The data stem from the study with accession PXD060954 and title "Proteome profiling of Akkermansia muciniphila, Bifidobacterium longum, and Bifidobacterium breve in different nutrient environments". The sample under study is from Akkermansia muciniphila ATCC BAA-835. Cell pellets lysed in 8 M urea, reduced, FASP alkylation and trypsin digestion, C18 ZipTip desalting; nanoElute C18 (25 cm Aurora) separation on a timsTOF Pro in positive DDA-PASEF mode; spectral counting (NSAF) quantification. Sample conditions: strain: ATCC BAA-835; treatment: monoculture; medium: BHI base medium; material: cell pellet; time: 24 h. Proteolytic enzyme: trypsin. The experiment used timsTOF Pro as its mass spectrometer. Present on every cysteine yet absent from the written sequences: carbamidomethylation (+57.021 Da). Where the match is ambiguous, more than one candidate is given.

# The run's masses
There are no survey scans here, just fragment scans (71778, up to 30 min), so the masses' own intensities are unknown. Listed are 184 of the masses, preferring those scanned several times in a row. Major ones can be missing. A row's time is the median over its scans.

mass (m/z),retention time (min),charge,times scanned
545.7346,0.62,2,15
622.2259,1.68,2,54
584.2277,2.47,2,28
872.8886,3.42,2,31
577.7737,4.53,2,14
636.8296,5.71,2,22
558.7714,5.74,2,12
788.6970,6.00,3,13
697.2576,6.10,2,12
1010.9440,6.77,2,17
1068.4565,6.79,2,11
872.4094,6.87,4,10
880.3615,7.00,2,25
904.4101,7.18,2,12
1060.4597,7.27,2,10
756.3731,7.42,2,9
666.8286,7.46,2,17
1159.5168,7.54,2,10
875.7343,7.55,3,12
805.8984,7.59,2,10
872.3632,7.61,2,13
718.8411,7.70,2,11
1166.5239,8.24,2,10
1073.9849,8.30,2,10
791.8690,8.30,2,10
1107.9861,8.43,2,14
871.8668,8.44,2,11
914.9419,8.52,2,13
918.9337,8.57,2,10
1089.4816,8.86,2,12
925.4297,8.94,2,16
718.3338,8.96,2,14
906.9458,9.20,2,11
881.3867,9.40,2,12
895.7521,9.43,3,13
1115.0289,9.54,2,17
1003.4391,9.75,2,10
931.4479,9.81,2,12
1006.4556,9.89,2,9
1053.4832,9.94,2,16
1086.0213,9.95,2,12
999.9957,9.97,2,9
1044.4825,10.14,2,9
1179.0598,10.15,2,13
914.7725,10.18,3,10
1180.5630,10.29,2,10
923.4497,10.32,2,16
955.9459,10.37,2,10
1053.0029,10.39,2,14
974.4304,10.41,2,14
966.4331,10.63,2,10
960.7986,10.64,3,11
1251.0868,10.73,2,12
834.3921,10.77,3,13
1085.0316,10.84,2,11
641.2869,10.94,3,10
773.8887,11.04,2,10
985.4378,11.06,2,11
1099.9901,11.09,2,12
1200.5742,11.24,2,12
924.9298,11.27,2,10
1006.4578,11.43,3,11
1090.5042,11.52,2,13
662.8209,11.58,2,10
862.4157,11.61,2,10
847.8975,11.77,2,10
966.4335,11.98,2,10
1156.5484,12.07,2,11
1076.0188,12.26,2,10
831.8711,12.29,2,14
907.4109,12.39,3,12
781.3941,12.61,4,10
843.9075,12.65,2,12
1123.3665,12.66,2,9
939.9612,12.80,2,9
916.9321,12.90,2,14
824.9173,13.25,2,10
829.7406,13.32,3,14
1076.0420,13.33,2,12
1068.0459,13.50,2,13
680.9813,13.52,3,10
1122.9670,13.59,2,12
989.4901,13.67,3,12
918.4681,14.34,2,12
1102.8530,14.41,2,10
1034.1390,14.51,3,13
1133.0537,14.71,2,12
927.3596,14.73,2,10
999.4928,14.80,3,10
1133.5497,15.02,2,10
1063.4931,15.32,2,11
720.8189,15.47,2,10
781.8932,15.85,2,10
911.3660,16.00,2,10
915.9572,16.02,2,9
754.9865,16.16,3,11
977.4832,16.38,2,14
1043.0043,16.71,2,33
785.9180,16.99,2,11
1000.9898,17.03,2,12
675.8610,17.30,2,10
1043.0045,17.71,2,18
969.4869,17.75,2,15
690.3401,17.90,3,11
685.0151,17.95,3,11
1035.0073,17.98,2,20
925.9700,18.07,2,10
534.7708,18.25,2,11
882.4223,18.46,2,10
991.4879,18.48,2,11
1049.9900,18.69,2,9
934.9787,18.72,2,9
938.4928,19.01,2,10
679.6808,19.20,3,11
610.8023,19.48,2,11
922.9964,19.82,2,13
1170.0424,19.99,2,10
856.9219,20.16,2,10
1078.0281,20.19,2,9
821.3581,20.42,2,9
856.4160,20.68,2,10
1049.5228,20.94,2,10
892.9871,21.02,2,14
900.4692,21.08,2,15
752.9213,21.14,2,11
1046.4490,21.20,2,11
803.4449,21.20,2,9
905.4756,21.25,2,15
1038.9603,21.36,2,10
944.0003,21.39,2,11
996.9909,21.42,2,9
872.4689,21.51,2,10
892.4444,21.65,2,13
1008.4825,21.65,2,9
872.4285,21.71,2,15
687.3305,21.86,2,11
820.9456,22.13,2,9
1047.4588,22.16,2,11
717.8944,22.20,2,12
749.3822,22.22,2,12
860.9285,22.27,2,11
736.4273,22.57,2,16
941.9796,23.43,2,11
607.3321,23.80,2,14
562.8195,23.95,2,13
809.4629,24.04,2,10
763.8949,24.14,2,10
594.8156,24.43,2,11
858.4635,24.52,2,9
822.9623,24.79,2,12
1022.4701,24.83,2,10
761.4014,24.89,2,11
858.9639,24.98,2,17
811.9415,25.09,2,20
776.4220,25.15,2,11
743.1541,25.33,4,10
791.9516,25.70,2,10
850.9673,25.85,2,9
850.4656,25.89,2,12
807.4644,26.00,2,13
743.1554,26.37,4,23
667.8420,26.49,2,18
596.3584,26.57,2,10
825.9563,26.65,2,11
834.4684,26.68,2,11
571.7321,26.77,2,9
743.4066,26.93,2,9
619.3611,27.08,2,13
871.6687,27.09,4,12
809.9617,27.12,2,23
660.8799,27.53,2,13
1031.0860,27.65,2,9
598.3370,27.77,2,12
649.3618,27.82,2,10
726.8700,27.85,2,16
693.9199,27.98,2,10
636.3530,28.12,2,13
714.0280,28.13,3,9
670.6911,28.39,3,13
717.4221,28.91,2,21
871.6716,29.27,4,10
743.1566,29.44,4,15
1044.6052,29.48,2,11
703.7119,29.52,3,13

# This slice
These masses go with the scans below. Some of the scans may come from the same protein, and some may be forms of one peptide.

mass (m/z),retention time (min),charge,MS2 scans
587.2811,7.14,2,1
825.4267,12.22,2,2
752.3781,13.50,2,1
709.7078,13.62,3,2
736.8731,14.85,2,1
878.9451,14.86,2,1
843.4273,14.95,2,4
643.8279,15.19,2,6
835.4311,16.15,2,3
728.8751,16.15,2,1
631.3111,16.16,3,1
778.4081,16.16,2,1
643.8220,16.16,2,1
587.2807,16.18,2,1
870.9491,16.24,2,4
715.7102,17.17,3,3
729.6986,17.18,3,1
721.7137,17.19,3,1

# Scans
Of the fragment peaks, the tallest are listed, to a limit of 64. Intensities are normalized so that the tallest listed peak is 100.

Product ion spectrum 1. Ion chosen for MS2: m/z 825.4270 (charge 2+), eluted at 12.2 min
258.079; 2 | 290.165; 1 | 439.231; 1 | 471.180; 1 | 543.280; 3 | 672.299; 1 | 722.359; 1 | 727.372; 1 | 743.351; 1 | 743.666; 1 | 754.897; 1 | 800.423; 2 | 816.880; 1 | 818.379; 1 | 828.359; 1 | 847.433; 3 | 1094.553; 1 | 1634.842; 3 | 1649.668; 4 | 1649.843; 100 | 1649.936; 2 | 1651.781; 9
Fragment ions:
  1649.843 p
  543.280 b5
  743.351 b7
First choice: KLEGDEATGAQIVYR
P(correct): 0.50
Protein: Chaperonin GroEL (groEL, B2UKV8), if the peptide is right

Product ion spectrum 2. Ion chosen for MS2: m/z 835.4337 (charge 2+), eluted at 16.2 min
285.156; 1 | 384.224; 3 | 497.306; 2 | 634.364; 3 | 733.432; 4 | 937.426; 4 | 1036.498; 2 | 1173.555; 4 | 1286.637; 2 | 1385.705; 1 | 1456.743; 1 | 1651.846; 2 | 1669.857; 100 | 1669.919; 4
Fragment ions:
  1669.857 p
  937.426 y9
  733.432 b8
  1173.555 y11
  634.364 b7
  384.224 b5
  1286.637 y12
  1036.498 y10
  497.306 b6
  1456.743 y14
  285.156 b4
  1385.705 y13
First choice: GGVAVIHVGAATETEMK
P(correct): 0.90
Protein: Chaperonin GroEL (groEL, B2UKV8)

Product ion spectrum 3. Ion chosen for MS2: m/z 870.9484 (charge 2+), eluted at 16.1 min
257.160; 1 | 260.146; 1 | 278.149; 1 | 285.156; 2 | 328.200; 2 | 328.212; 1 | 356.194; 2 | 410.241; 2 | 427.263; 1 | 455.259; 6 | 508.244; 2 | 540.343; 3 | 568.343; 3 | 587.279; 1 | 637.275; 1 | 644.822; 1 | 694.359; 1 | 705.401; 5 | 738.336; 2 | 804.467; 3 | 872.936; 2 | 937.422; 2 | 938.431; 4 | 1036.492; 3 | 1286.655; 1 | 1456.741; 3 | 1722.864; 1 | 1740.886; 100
Relative to scan 2, this peptide measures about 71.03 Da heavier. Shared peaks include that scan's y9, y10, y12 and y14. Shifted by that mass: that scan's b4 to 356.194 (b5 here), b5 to 455.259 (b6 here), b6 to 568.343 (b7 here), b7 to 705.401 (b8 here), b8 to 804.467 (b9 here).
Fragment ions:
  1740.886 p
  455.259 b6
  705.401 b8
  1456.741 y14
  804.467 b9
  1036.492 y10
  568.343 b7
  937.422 y9
  356.194 b5
  285.156 b4
  508.244 y4
  738.336 y6
  257.160 a4
  427.263 a6
  1286.655 y12
  637.275 y5
  587.279 y11^2+
  278.149 y2
First choice: AGGVAVIHVGAATETEMK
P(correct): 0.99
Protein: Chaperonin GroEL (groEL, B2UKV8)

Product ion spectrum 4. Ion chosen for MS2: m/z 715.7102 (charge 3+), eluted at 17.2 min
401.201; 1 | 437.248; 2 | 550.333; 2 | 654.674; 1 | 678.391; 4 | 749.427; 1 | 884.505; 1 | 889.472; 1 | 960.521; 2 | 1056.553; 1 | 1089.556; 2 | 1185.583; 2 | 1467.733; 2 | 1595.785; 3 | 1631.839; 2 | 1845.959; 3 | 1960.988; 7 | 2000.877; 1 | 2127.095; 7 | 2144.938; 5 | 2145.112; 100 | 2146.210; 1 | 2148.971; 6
Fragment ions: none made
First choice: no peptide assigned

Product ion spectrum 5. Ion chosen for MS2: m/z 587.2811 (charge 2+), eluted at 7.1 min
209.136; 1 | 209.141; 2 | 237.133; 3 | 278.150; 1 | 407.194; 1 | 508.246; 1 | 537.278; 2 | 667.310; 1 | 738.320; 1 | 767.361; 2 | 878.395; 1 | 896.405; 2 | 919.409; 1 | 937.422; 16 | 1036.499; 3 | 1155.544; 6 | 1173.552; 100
Relative to scan 2, the neutral mass is about 496.31 Da lighter. Recurring here: that scan's y9 and y10. Moved by the same mass: that scan's b8 to 237.133 (b2 here).
Fragment ions:
  1173.552 p
  937.422 y9
  1036.499 y10
  237.133 b2
  896.405 b9
  209.141 a2
  537.278 b6
  767.361 b8
  278.150 y2
  878.395 b9-H2O
  738.320 y6
  919.409 y9-H2O
  407.194 y3
  508.246 y4
First choice: HVGAATETEMK
P(correct): 0.99
Protein: Chaperonin GroEL (groEL, B2UKV8)

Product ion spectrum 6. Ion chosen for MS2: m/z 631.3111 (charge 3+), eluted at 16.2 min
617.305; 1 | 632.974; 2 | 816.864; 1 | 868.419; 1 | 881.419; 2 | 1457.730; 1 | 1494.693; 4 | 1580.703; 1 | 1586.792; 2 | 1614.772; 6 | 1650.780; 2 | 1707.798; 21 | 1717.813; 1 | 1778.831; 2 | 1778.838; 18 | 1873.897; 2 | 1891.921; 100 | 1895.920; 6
Fragment ions:
  1891.921 p
  1707.798 y17
  1778.838 y18
  1614.772 b17
  1494.693 y14
  1650.780 y16
First choice: LAGGVAVIHVGAATETEMK with a calcium ion in place of two protons (+37.947 Da) (unlocalised)
P(correct): 0.40
Protein: Chaperonin GroEL (groEL, B2UKV8), if the peptide is right

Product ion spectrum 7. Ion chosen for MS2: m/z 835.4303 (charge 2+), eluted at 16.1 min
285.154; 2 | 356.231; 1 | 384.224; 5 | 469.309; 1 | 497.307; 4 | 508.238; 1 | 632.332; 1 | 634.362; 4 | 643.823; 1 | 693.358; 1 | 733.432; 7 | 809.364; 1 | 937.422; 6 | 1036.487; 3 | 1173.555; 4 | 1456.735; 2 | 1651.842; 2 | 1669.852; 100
Same precursor as scan 2 and at about the same time. Recurring here: that scan's b5, b6, b7, b8, y9, y10, y11 and y14.
Fragment ions:
  1669.852 p
  733.432 b8
  937.422 y9
  384.224 b5
  1173.555 y11
  634.362 b7
  497.307 b6
  1036.487 y10
  1456.735 y14
  285.154 b4
  643.823 y12^2+
  693.358 y13^2+
  632.332 b14^2+
  809.364 y7
  469.309 a6
  508.238 y4
First choice: GGVAVIHVGAATETEMK
P(correct): 0.99
Protein: Chaperonin GroEL (groEL, B2UKV8)

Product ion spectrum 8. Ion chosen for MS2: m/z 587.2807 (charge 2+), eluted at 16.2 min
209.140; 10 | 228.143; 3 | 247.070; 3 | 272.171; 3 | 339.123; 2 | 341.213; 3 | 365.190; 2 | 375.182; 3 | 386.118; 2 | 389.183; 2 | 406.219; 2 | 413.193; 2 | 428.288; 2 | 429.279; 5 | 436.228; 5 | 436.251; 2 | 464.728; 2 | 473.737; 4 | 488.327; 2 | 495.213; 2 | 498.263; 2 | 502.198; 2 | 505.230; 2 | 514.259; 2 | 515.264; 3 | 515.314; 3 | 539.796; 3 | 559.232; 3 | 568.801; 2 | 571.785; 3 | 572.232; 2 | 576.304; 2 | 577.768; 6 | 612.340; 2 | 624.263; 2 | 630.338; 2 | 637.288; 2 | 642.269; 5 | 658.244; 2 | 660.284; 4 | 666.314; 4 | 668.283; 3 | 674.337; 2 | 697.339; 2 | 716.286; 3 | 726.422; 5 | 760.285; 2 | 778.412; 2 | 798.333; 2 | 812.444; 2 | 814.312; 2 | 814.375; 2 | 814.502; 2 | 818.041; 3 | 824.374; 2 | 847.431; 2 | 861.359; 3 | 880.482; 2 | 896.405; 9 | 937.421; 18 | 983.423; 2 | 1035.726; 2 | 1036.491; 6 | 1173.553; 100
Same precursor as scan 5, but 9 min later. Recurring here: that scan's b9, y9 and y10.
Fragment ions:
  1173.553 p
  937.421 y9
  209.140 a2
  896.405 b9
  1036.491 y10
  436.228 b5
  666.314 b7
  375.182 b8-H2O^2+
  365.190 b4
  389.183 y3-H2O
  637.288 y5
First choice: HVGAATETEMK
P(correct): 0.99
Protein: Chaperonin GroEL (groEL, B2UKV8)

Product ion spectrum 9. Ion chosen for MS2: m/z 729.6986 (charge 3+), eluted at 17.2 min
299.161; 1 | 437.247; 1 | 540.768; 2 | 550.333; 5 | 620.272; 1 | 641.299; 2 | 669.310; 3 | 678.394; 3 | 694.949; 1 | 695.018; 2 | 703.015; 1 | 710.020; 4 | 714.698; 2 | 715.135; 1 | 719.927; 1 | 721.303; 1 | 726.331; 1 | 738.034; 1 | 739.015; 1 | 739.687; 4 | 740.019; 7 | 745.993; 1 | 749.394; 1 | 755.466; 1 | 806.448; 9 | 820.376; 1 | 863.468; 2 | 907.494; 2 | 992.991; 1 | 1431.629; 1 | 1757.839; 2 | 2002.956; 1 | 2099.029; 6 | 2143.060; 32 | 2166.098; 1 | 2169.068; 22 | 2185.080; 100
Fragment ions:
  806.448 y7
  2099.029 y19-NH3
  550.333 y4
  678.394 y5
  907.494 y8
  540.768 b10^2+
  2002.956 y18
  755.466 b7
  437.247 y3
  992.991 y18-H2O^2+
First choice: AIDTLKLEGDEATGAQIVYR, carrying an aluminium ion in place of three protons (+23.958 Da) at an undetermined site
P(correct): 0.40
Protein: Chaperonin GroEL (groEL, B2UKV8), if the peptide is right

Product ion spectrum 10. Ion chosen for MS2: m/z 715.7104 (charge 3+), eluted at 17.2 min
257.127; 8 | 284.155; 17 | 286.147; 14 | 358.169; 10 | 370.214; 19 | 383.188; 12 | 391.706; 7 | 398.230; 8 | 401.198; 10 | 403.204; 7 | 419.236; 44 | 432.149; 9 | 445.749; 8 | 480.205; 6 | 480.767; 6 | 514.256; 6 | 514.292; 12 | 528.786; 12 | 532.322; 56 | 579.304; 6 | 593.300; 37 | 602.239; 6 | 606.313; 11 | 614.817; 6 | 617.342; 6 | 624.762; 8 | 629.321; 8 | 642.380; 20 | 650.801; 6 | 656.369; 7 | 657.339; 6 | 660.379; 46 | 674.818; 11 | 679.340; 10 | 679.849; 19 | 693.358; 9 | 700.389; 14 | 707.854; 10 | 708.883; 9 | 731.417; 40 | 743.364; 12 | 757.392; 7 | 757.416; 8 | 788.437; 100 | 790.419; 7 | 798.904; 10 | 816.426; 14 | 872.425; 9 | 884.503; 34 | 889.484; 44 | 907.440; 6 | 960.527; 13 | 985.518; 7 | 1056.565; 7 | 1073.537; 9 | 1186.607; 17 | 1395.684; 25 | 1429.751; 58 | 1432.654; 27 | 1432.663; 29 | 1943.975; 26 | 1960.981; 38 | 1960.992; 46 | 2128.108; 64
Fragment ions: none made
First choice: no reliable match

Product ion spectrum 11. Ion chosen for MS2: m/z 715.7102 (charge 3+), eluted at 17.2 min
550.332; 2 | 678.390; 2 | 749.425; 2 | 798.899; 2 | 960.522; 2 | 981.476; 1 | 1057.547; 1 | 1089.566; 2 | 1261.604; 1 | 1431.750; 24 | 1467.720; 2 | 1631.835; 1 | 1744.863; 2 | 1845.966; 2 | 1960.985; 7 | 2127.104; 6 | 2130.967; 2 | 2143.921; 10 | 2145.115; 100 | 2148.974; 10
Fragment ions:
  2145.115 p
  1960.985 y18
  550.332 y4
  678.390 y5
  1467.720 b15
  1089.566 y10
  960.522 y9
  1845.966 y17
  749.425 y6
  1631.835 y15
  1261.604 y12
First choice: AIDTLKLEGDEAT(-18.01)GAQIVYR
P(correct): 0.35
Protein: Chaperonin GroEL (groEL, B2UKV8), if the peptide is right

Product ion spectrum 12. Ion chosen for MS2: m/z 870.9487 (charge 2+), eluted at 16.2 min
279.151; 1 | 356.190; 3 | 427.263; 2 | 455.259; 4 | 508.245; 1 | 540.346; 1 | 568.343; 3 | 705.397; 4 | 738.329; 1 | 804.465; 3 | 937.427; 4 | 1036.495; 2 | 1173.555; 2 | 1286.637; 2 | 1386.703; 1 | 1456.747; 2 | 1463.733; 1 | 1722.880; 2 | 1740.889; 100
The same precursor as scan 3 and at about the same time. Recurring here: that scan's b8, b9, y4, y6, y9, y10, y12 and y14.
Fragment ions:
  1740.889 p
  937.427 y9
  705.397 b8
  455.259 b6
  568.343 b7
  804.465 b9
  356.190 b5
  1036.495 y10
  1456.747 y14
  427.263 a6
  1173.555 y11
  1286.637 y12
  1463.733 b16
  738.329 y6
  508.245 y4
  540.346 a7
First choice: AGGVAVIHVGAATETEMK
P(correct): 0.99
Protein: Chaperonin GroEL (groEL, B2UKV8)

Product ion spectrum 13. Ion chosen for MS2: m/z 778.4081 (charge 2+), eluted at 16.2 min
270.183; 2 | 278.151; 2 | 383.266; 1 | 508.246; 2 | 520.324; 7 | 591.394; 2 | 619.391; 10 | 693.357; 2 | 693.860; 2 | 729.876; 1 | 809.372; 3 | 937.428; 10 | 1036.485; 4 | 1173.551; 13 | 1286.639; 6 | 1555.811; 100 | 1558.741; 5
Against scan 7, the neutral mass is about 114.04 Da lighter. Shared peaks include scan 7's y4, y7, y9, y10, y11 and y13^2+. Shifted by that mass: that scan's b5 to 270.183 (b3 here), b6 to 383.266 (b4 here), b7 to 520.324 (b5 here), b8 to 619.391 (b6 here).
Fragment ions:
  1555.811 p
  1173.551 y11
  619.391 b6
  937.428 y9
  520.324 b5
  1286.639 y12
  1036.485 y10
  809.372 y7
  270.183 b3
  693.860 y13^2+ isotope
  278.151 y2
  693.357 y13^2+
  591.394 a6
  508.246 y4
  383.266 b4
First choice: VAVIHVGAATETEMK
P(correct): 0.99
Protein: Chaperonin GroEL (groEL, B2UKV8)

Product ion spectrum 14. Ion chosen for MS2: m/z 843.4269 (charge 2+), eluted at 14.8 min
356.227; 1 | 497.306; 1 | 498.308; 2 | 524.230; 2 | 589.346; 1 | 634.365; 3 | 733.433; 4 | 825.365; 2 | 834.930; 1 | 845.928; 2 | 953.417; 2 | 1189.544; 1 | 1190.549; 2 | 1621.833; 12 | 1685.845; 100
Relative to scan 2, the neutral mass is about 15.99 Da heavier. Recurring here: that scan's b6, b7 and b8. Shifted by that mass: that scan's y9 to 953.417, y11 to 1189.544.
Fragment ions:
  1685.845 p
  733.433 b8
  634.365 b7
  953.417 y9
  524.230 y4
  825.365 y7
  497.306 b6
  834.930 p-NH3^2+
  1189.544 y11
First choice: GGVAVIHVGAATETEM(+15.99)K
P(correct): 0.90
Protein: Chaperonin GroEL (groEL, B2UKV8)

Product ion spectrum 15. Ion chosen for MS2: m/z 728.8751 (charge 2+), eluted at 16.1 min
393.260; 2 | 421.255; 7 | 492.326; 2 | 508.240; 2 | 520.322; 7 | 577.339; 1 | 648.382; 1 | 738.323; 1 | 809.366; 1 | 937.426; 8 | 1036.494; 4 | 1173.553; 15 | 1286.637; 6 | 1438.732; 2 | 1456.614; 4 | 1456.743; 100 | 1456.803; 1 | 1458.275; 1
Compared with scan 13, the neutral mass is about 99.07 Da lighter. Shared peaks include that scan's y4, y7, y9, y10, y11 and y12. Moved by the same mass: that scan's b5 to 421.255 (b4 here), b6 to 520.322 (b5 here).
Fragment ions:
  1456.743 p
  1173.553 y11
  937.426 y9
  421.255 b4
  520.322 b5
  1286.637 y12
  1036.494 y10
  393.260 a4
  508.240 y4
  492.326 a5
  577.339 b6
  648.382 b7
  809.366 y7
  738.323 y6
First choice: AVIHVGAATETEMK
P(correct): 0.99
Protein: Chaperonin GroEL (groEL, B2UKV8)

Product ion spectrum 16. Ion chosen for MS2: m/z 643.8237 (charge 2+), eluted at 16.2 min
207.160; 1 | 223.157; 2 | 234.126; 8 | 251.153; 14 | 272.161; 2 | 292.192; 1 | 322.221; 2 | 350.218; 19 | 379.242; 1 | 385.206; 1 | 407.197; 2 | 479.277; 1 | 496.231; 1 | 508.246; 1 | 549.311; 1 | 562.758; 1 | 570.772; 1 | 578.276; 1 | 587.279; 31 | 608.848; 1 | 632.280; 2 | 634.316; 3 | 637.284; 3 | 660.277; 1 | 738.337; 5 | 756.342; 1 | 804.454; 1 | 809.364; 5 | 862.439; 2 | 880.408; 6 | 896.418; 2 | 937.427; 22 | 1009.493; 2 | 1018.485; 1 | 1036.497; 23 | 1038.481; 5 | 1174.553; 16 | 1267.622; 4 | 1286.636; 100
Compared with scan 5, this peptide measures about 113.09 Da heavier. Shared peaks include that scan's y3, y4, y6, y9 and y10. Shifted by that mass: scan 5's b2 to 350.218 (b3 here), b9 to 1009.493 (b10 here).
Fragment ions:
  1286.636 p
  587.279 y11^2+
  1036.497 y10
  937.427 y9
  350.218 b3
  251.153 b2
  880.408 y8
  809.364 y7
  738.337 y6
  637.284 y5
  407.197 y3
  322.221 a3
  862.439 b9-H2O
  223.157 a2
  1009.493 b10
  1018.485 y10-H2O
  508.246 y4
  549.311 b6
  570.772 b11^2+
  578.276 y11-H2O^2+
First choice: IHVGAATETEMK
P(correct): 0.99
Protein: Chaperonin GroEL (groEL, B2UKV8)

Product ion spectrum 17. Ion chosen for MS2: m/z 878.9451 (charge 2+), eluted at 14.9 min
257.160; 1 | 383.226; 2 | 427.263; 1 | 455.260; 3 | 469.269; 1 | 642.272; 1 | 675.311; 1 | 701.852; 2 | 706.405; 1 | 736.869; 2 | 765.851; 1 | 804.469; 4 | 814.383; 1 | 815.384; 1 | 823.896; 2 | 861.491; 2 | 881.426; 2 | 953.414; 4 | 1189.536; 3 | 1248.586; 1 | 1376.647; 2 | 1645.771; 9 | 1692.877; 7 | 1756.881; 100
Compared with scan 12, the neutral mass is about 15.99 Da heavier. The peaks in common include that scan's b6 and b9. Moved by the same mass: scan 12's y9 to 953.414, y11 to 1189.536.
Fragment ions:
  1756.881 p
  953.414 y9
  804.469 b9
  455.260 b6
  1189.536 y11
  861.491 b10
  736.869 y14^2+
  427.263 a6
First choice: AGGVAVIHVGAATETEM(+15.99)K
P(correct): 0.90
Protein: Chaperonin GroEL (groEL, B2UKV8)

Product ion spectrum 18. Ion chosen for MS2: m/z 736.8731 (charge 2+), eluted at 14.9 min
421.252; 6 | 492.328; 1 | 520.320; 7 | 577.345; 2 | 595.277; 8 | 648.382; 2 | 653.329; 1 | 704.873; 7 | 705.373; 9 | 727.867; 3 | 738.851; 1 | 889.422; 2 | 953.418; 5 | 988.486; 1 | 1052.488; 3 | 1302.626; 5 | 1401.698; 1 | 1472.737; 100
Compared with scan 15, this peptide measures about 16.00 Da heavier. Recurring here: that scan's b4, b5, b6 and b7. Shifted by that mass: that scan's y9 to 953.418, y10 to 1052.488, y12 to 1302.626.
Fragment ions:
  1472.737 p
  705.373 p-CH4SO^2+ isotope
  595.277 y11^2+
  520.320 b5
  704.873 p-CH4SO^2+
  421.252 b4
  953.418 y9
  1302.626 y12
  1052.488 y10
  727.867 p-H2O^2+
  889.422 y9-CH4SO
  577.345 b6
  648.382 b7
  1401.698 y13
  988.486 y10-CH4SO
  492.328 a5
First choice: AVIHVGAATETEM(+15.99)K
P(correct): 0.99
Protein: Chaperonin GroEL (groEL, B2UKV8)

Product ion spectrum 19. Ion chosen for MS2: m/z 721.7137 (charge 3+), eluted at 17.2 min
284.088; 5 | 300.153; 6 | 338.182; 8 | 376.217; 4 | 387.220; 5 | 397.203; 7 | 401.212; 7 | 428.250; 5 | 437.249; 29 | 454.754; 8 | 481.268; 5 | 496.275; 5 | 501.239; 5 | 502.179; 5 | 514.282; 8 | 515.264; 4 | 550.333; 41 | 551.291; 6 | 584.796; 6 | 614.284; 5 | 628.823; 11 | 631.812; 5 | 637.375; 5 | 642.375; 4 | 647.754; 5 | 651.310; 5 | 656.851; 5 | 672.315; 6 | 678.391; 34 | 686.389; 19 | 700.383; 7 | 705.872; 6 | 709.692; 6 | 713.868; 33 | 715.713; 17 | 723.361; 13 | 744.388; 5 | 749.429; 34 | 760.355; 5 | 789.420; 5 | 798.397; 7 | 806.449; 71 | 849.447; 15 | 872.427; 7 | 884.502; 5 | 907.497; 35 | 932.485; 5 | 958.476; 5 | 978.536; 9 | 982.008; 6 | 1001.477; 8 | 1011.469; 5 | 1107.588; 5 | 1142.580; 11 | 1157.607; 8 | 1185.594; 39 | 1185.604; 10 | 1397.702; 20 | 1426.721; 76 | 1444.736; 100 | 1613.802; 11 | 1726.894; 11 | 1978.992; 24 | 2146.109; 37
Fragment ions:
  806.449 y7
  550.333 y4
  907.497 y8
  678.391 y5
  749.429 y6
  437.249 y3
  1978.992 y18
  1397.702 b14-NH3
  715.713 p-H2O^3+
  628.823 b12^2+
  1613.802 b16
  1726.894 b17
  1185.604 b11
  978.536 y9
  1157.607 a11
  338.182 y2
  514.282 b5
  798.397 b16-H2O^2+
  300.153 b3
  584.796 b11-NH3^2+
  631.812 y12-NH3^2+
  496.275 b5-H2O
  1107.588 y10
  428.250 int KLEG
  481.268 y9-NH3^2+
  789.420 y7-NH3
  884.502 b8
  932.485 y17^2+
  642.375 b6
First choice: AIDTLKLEGDEATGAQIVYR
P(correct): 0.99
Protein: Chaperonin GroEL (groEL, B2UKV8)

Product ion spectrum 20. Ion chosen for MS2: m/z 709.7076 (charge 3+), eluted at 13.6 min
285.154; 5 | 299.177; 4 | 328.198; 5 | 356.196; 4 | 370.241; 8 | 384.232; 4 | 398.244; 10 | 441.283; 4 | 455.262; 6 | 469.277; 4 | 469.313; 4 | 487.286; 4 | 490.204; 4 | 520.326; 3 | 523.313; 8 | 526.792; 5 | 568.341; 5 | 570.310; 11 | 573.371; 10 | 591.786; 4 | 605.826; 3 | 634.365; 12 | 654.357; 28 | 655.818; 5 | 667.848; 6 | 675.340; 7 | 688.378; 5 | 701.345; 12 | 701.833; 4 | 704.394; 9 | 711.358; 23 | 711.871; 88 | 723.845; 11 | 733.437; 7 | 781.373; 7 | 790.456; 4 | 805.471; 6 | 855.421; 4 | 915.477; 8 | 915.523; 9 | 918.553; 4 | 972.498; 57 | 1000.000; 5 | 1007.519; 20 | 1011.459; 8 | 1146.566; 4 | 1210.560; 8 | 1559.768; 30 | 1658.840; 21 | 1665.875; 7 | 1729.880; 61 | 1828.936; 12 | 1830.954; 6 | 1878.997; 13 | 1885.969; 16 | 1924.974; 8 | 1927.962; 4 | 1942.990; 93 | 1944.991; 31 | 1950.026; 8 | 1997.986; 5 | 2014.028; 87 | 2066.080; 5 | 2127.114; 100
Fragment ions:
  2127.114 p
  1942.990 y19
  2014.028 y20
  1729.880 y16
  1559.768 y14
  1658.840 y15
  1007.519 y20^2+
  1885.969 y18
  1878.997 y19-CH4SO
  1828.936 y17
  723.845 y13^2+
  398.244 b5
  1924.974 y19-H2O
  1011.459 y8
  1210.560 y11
  523.313 b12^2+
  1950.026 y20-CH4SO
  781.373 y6
  1665.875 y16-CH4SO
  568.341 b7
  688.378 p-CH4SO^3+
  285.154 int AGGV
  441.283 a6
  1146.566 y11-CH4SO
  487.286 y4-CH4SO
  469.277 b6
  299.177 b4
First choice: LAGGVAVIHVGAATETEM(+15.99)KEK
P(correct): 0.99
Protein: Chaperonin GroEL (groEL, B2UKV8)

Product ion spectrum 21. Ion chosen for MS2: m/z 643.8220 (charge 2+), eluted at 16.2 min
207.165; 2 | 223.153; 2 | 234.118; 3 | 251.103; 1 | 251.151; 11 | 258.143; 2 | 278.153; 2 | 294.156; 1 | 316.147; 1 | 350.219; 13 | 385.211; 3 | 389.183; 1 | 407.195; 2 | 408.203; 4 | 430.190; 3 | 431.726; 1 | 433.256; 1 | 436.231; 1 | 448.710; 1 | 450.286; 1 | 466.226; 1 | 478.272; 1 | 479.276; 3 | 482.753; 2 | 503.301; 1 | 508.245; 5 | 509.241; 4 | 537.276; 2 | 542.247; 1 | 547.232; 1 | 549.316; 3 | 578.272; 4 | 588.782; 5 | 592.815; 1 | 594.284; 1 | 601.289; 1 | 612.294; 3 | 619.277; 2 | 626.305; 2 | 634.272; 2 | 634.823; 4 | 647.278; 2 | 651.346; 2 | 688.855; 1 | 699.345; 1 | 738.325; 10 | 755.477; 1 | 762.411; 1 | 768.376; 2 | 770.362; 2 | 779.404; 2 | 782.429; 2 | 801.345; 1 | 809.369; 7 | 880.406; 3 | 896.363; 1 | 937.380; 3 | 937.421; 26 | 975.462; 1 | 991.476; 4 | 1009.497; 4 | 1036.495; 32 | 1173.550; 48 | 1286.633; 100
Same precursor as scan 16 and at about the same time. Recurring here: scan 16's b10, y3, y4, y6, y7, y8, y9 and y10.
Fragment ions:
  1286.633 p
  1173.550 y11
  1036.495 y10
  937.421 y9
  350.219 b3
  251.151 b2
  738.325 y6
  809.369 y7
  508.245 y4
  991.476 b10-H2O
  1009.497 b10
  634.823 p-H2O^2+
  578.272 y11-H2O^2+
  880.406 y8
  549.316 b6
  278.153 y2
  223.153 a2
  619.277 y5-H2O
  779.404 b8
  407.195 y3
  294.156 int HVG
  478.272 b5
  431.726 b9-H2O^2+
  389.183 y3-H2O
First choice: IHVGAATETEMK
P(correct): 0.99
Protein: Chaperonin GroEL (groEL, B2UKV8)

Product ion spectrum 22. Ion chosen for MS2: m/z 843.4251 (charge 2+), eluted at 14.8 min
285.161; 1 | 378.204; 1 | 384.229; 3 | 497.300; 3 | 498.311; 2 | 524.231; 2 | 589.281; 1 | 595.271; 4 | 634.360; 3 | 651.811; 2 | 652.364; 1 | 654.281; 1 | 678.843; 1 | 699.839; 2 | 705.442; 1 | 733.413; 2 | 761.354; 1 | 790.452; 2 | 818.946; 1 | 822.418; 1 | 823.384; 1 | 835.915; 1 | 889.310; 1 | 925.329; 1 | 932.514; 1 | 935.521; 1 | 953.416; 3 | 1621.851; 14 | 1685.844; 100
The same precursor as scan 14 and at about the same time. Shared peaks include that scan's b6, b7, y4 and y9.
Fragment ions:
  595.271 y11^2+
  497.300 b6
  953.416 y9
  634.360 b7
  384.229 b5
  651.811 y12^2+
  733.413 b8
  524.231 y4
  790.452 b9
  761.354 b16-H2O^2+
  932.514 b11
First choice: GGVAVIHVGAATETEM(+15.99)K
P(correct): 0.99
Protein: Chaperonin GroEL (groEL, B2UKV8)

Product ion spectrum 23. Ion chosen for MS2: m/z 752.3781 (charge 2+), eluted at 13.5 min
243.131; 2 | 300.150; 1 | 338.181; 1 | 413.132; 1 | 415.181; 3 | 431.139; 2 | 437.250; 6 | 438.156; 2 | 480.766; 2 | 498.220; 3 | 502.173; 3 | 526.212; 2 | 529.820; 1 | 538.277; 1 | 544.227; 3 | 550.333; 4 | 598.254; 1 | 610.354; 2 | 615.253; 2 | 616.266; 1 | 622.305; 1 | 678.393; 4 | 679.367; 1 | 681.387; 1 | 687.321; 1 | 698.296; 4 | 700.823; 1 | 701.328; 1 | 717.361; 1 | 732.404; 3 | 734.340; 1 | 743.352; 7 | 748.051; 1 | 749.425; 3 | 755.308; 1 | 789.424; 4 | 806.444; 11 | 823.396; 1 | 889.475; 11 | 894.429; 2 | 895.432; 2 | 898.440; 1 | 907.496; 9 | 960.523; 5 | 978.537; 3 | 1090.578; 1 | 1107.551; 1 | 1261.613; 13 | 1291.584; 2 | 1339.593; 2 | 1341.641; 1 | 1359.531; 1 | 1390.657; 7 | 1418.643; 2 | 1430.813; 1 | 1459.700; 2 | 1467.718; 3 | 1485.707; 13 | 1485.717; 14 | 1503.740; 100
Compared with scan 19, this peptide measures about 659.38 Da lighter. Recurring here: that scan's y2, y3, y4, y5, y6 and y7.
Fragment ions:
  1503.740 p
  1261.613 y12
  889.475 y8
  806.444 y7
  1390.657 y13
  437.250 y3
  960.523 y9
  789.424 y7-NH3
  698.296 b7
  678.393 y5
  550.333 y4
  415.181 b4
  544.227 b5
  732.404 y6-NH3
  749.425 y6
  480.766 y9^2+
  526.212 b5-H2O
  431.139 int EGDE
  615.253 b6
  243.131 b2
  622.305 y12-H2O^2+
  338.181 y2
  687.321 y13-NH3^2+
  755.308 b8
  300.150 b3
First choice: LEGDEAT(-18.01)GAQIVYR
P(correct): 0.85
Protein: Chaperonin GroEL (groEL, B2UKV8)

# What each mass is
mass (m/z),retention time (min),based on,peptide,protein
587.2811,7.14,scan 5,HVGAATETEMK,groEL
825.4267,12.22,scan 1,KLEGDEATGAQIVYR (only a guess),"groEL, if the peptide is right"
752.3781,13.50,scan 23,LEGDEAT(-18.01)GAQIVYR,groEL
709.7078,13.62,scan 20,LAGGVAVIHVGAATETEM(+15.99)KEK,groEL
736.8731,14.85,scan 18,AVIHVGAATETEM(+15.99)K,groEL
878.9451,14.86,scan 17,AGGVAVIHVGAATETEM(+15.99)K,groEL
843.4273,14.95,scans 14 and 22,GGVAVIHVGAATETEM(+15.99)K,groEL
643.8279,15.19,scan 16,IHVGAATETEMK,groEL
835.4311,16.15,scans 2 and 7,GGVAVIHVGAATETEMK,groEL
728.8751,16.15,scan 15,AVIHVGAATETEMK,groEL
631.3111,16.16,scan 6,LAGGVAVIHVGAATETEMK with a calcium ion in place of two protons (+37.947 Da); the site is not settled (only a guess),"groEL, if the peptide is right"
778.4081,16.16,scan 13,VAVIHVGAATETEMK,groEL
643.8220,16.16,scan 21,IHVGAATETEMK,groEL
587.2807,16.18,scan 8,HVGAATETEMK,groEL
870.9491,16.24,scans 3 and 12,AGGVAVIHVGAATETEMK,groEL
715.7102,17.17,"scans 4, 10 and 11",AIDTLKLEGDEAT(-18.01)GAQIVYR (only a guess),"groEL, if the peptide is right"
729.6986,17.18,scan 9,AIDTLKLEGDEATGAQIVYR with an aluminium ion in place of three protons (+23.958 Da); the site is not settled (only a guess),"groEL, if the peptide is right"
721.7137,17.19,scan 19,AIDTLKLEGDEATGAQIVYR,groEL

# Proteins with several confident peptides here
- Scans 2, 3, 5, 7, 8, 12, 13, 14, 15, 16, 17, 18, 19, 20, 21, 22 and 23: 9 peptides of Chaperonin GroEL (groEL, B2UKV8). These scans cover residues 371-391 and 424-443 of its 550 residues. Scans 1, 6, 9 and 11 may belong here too.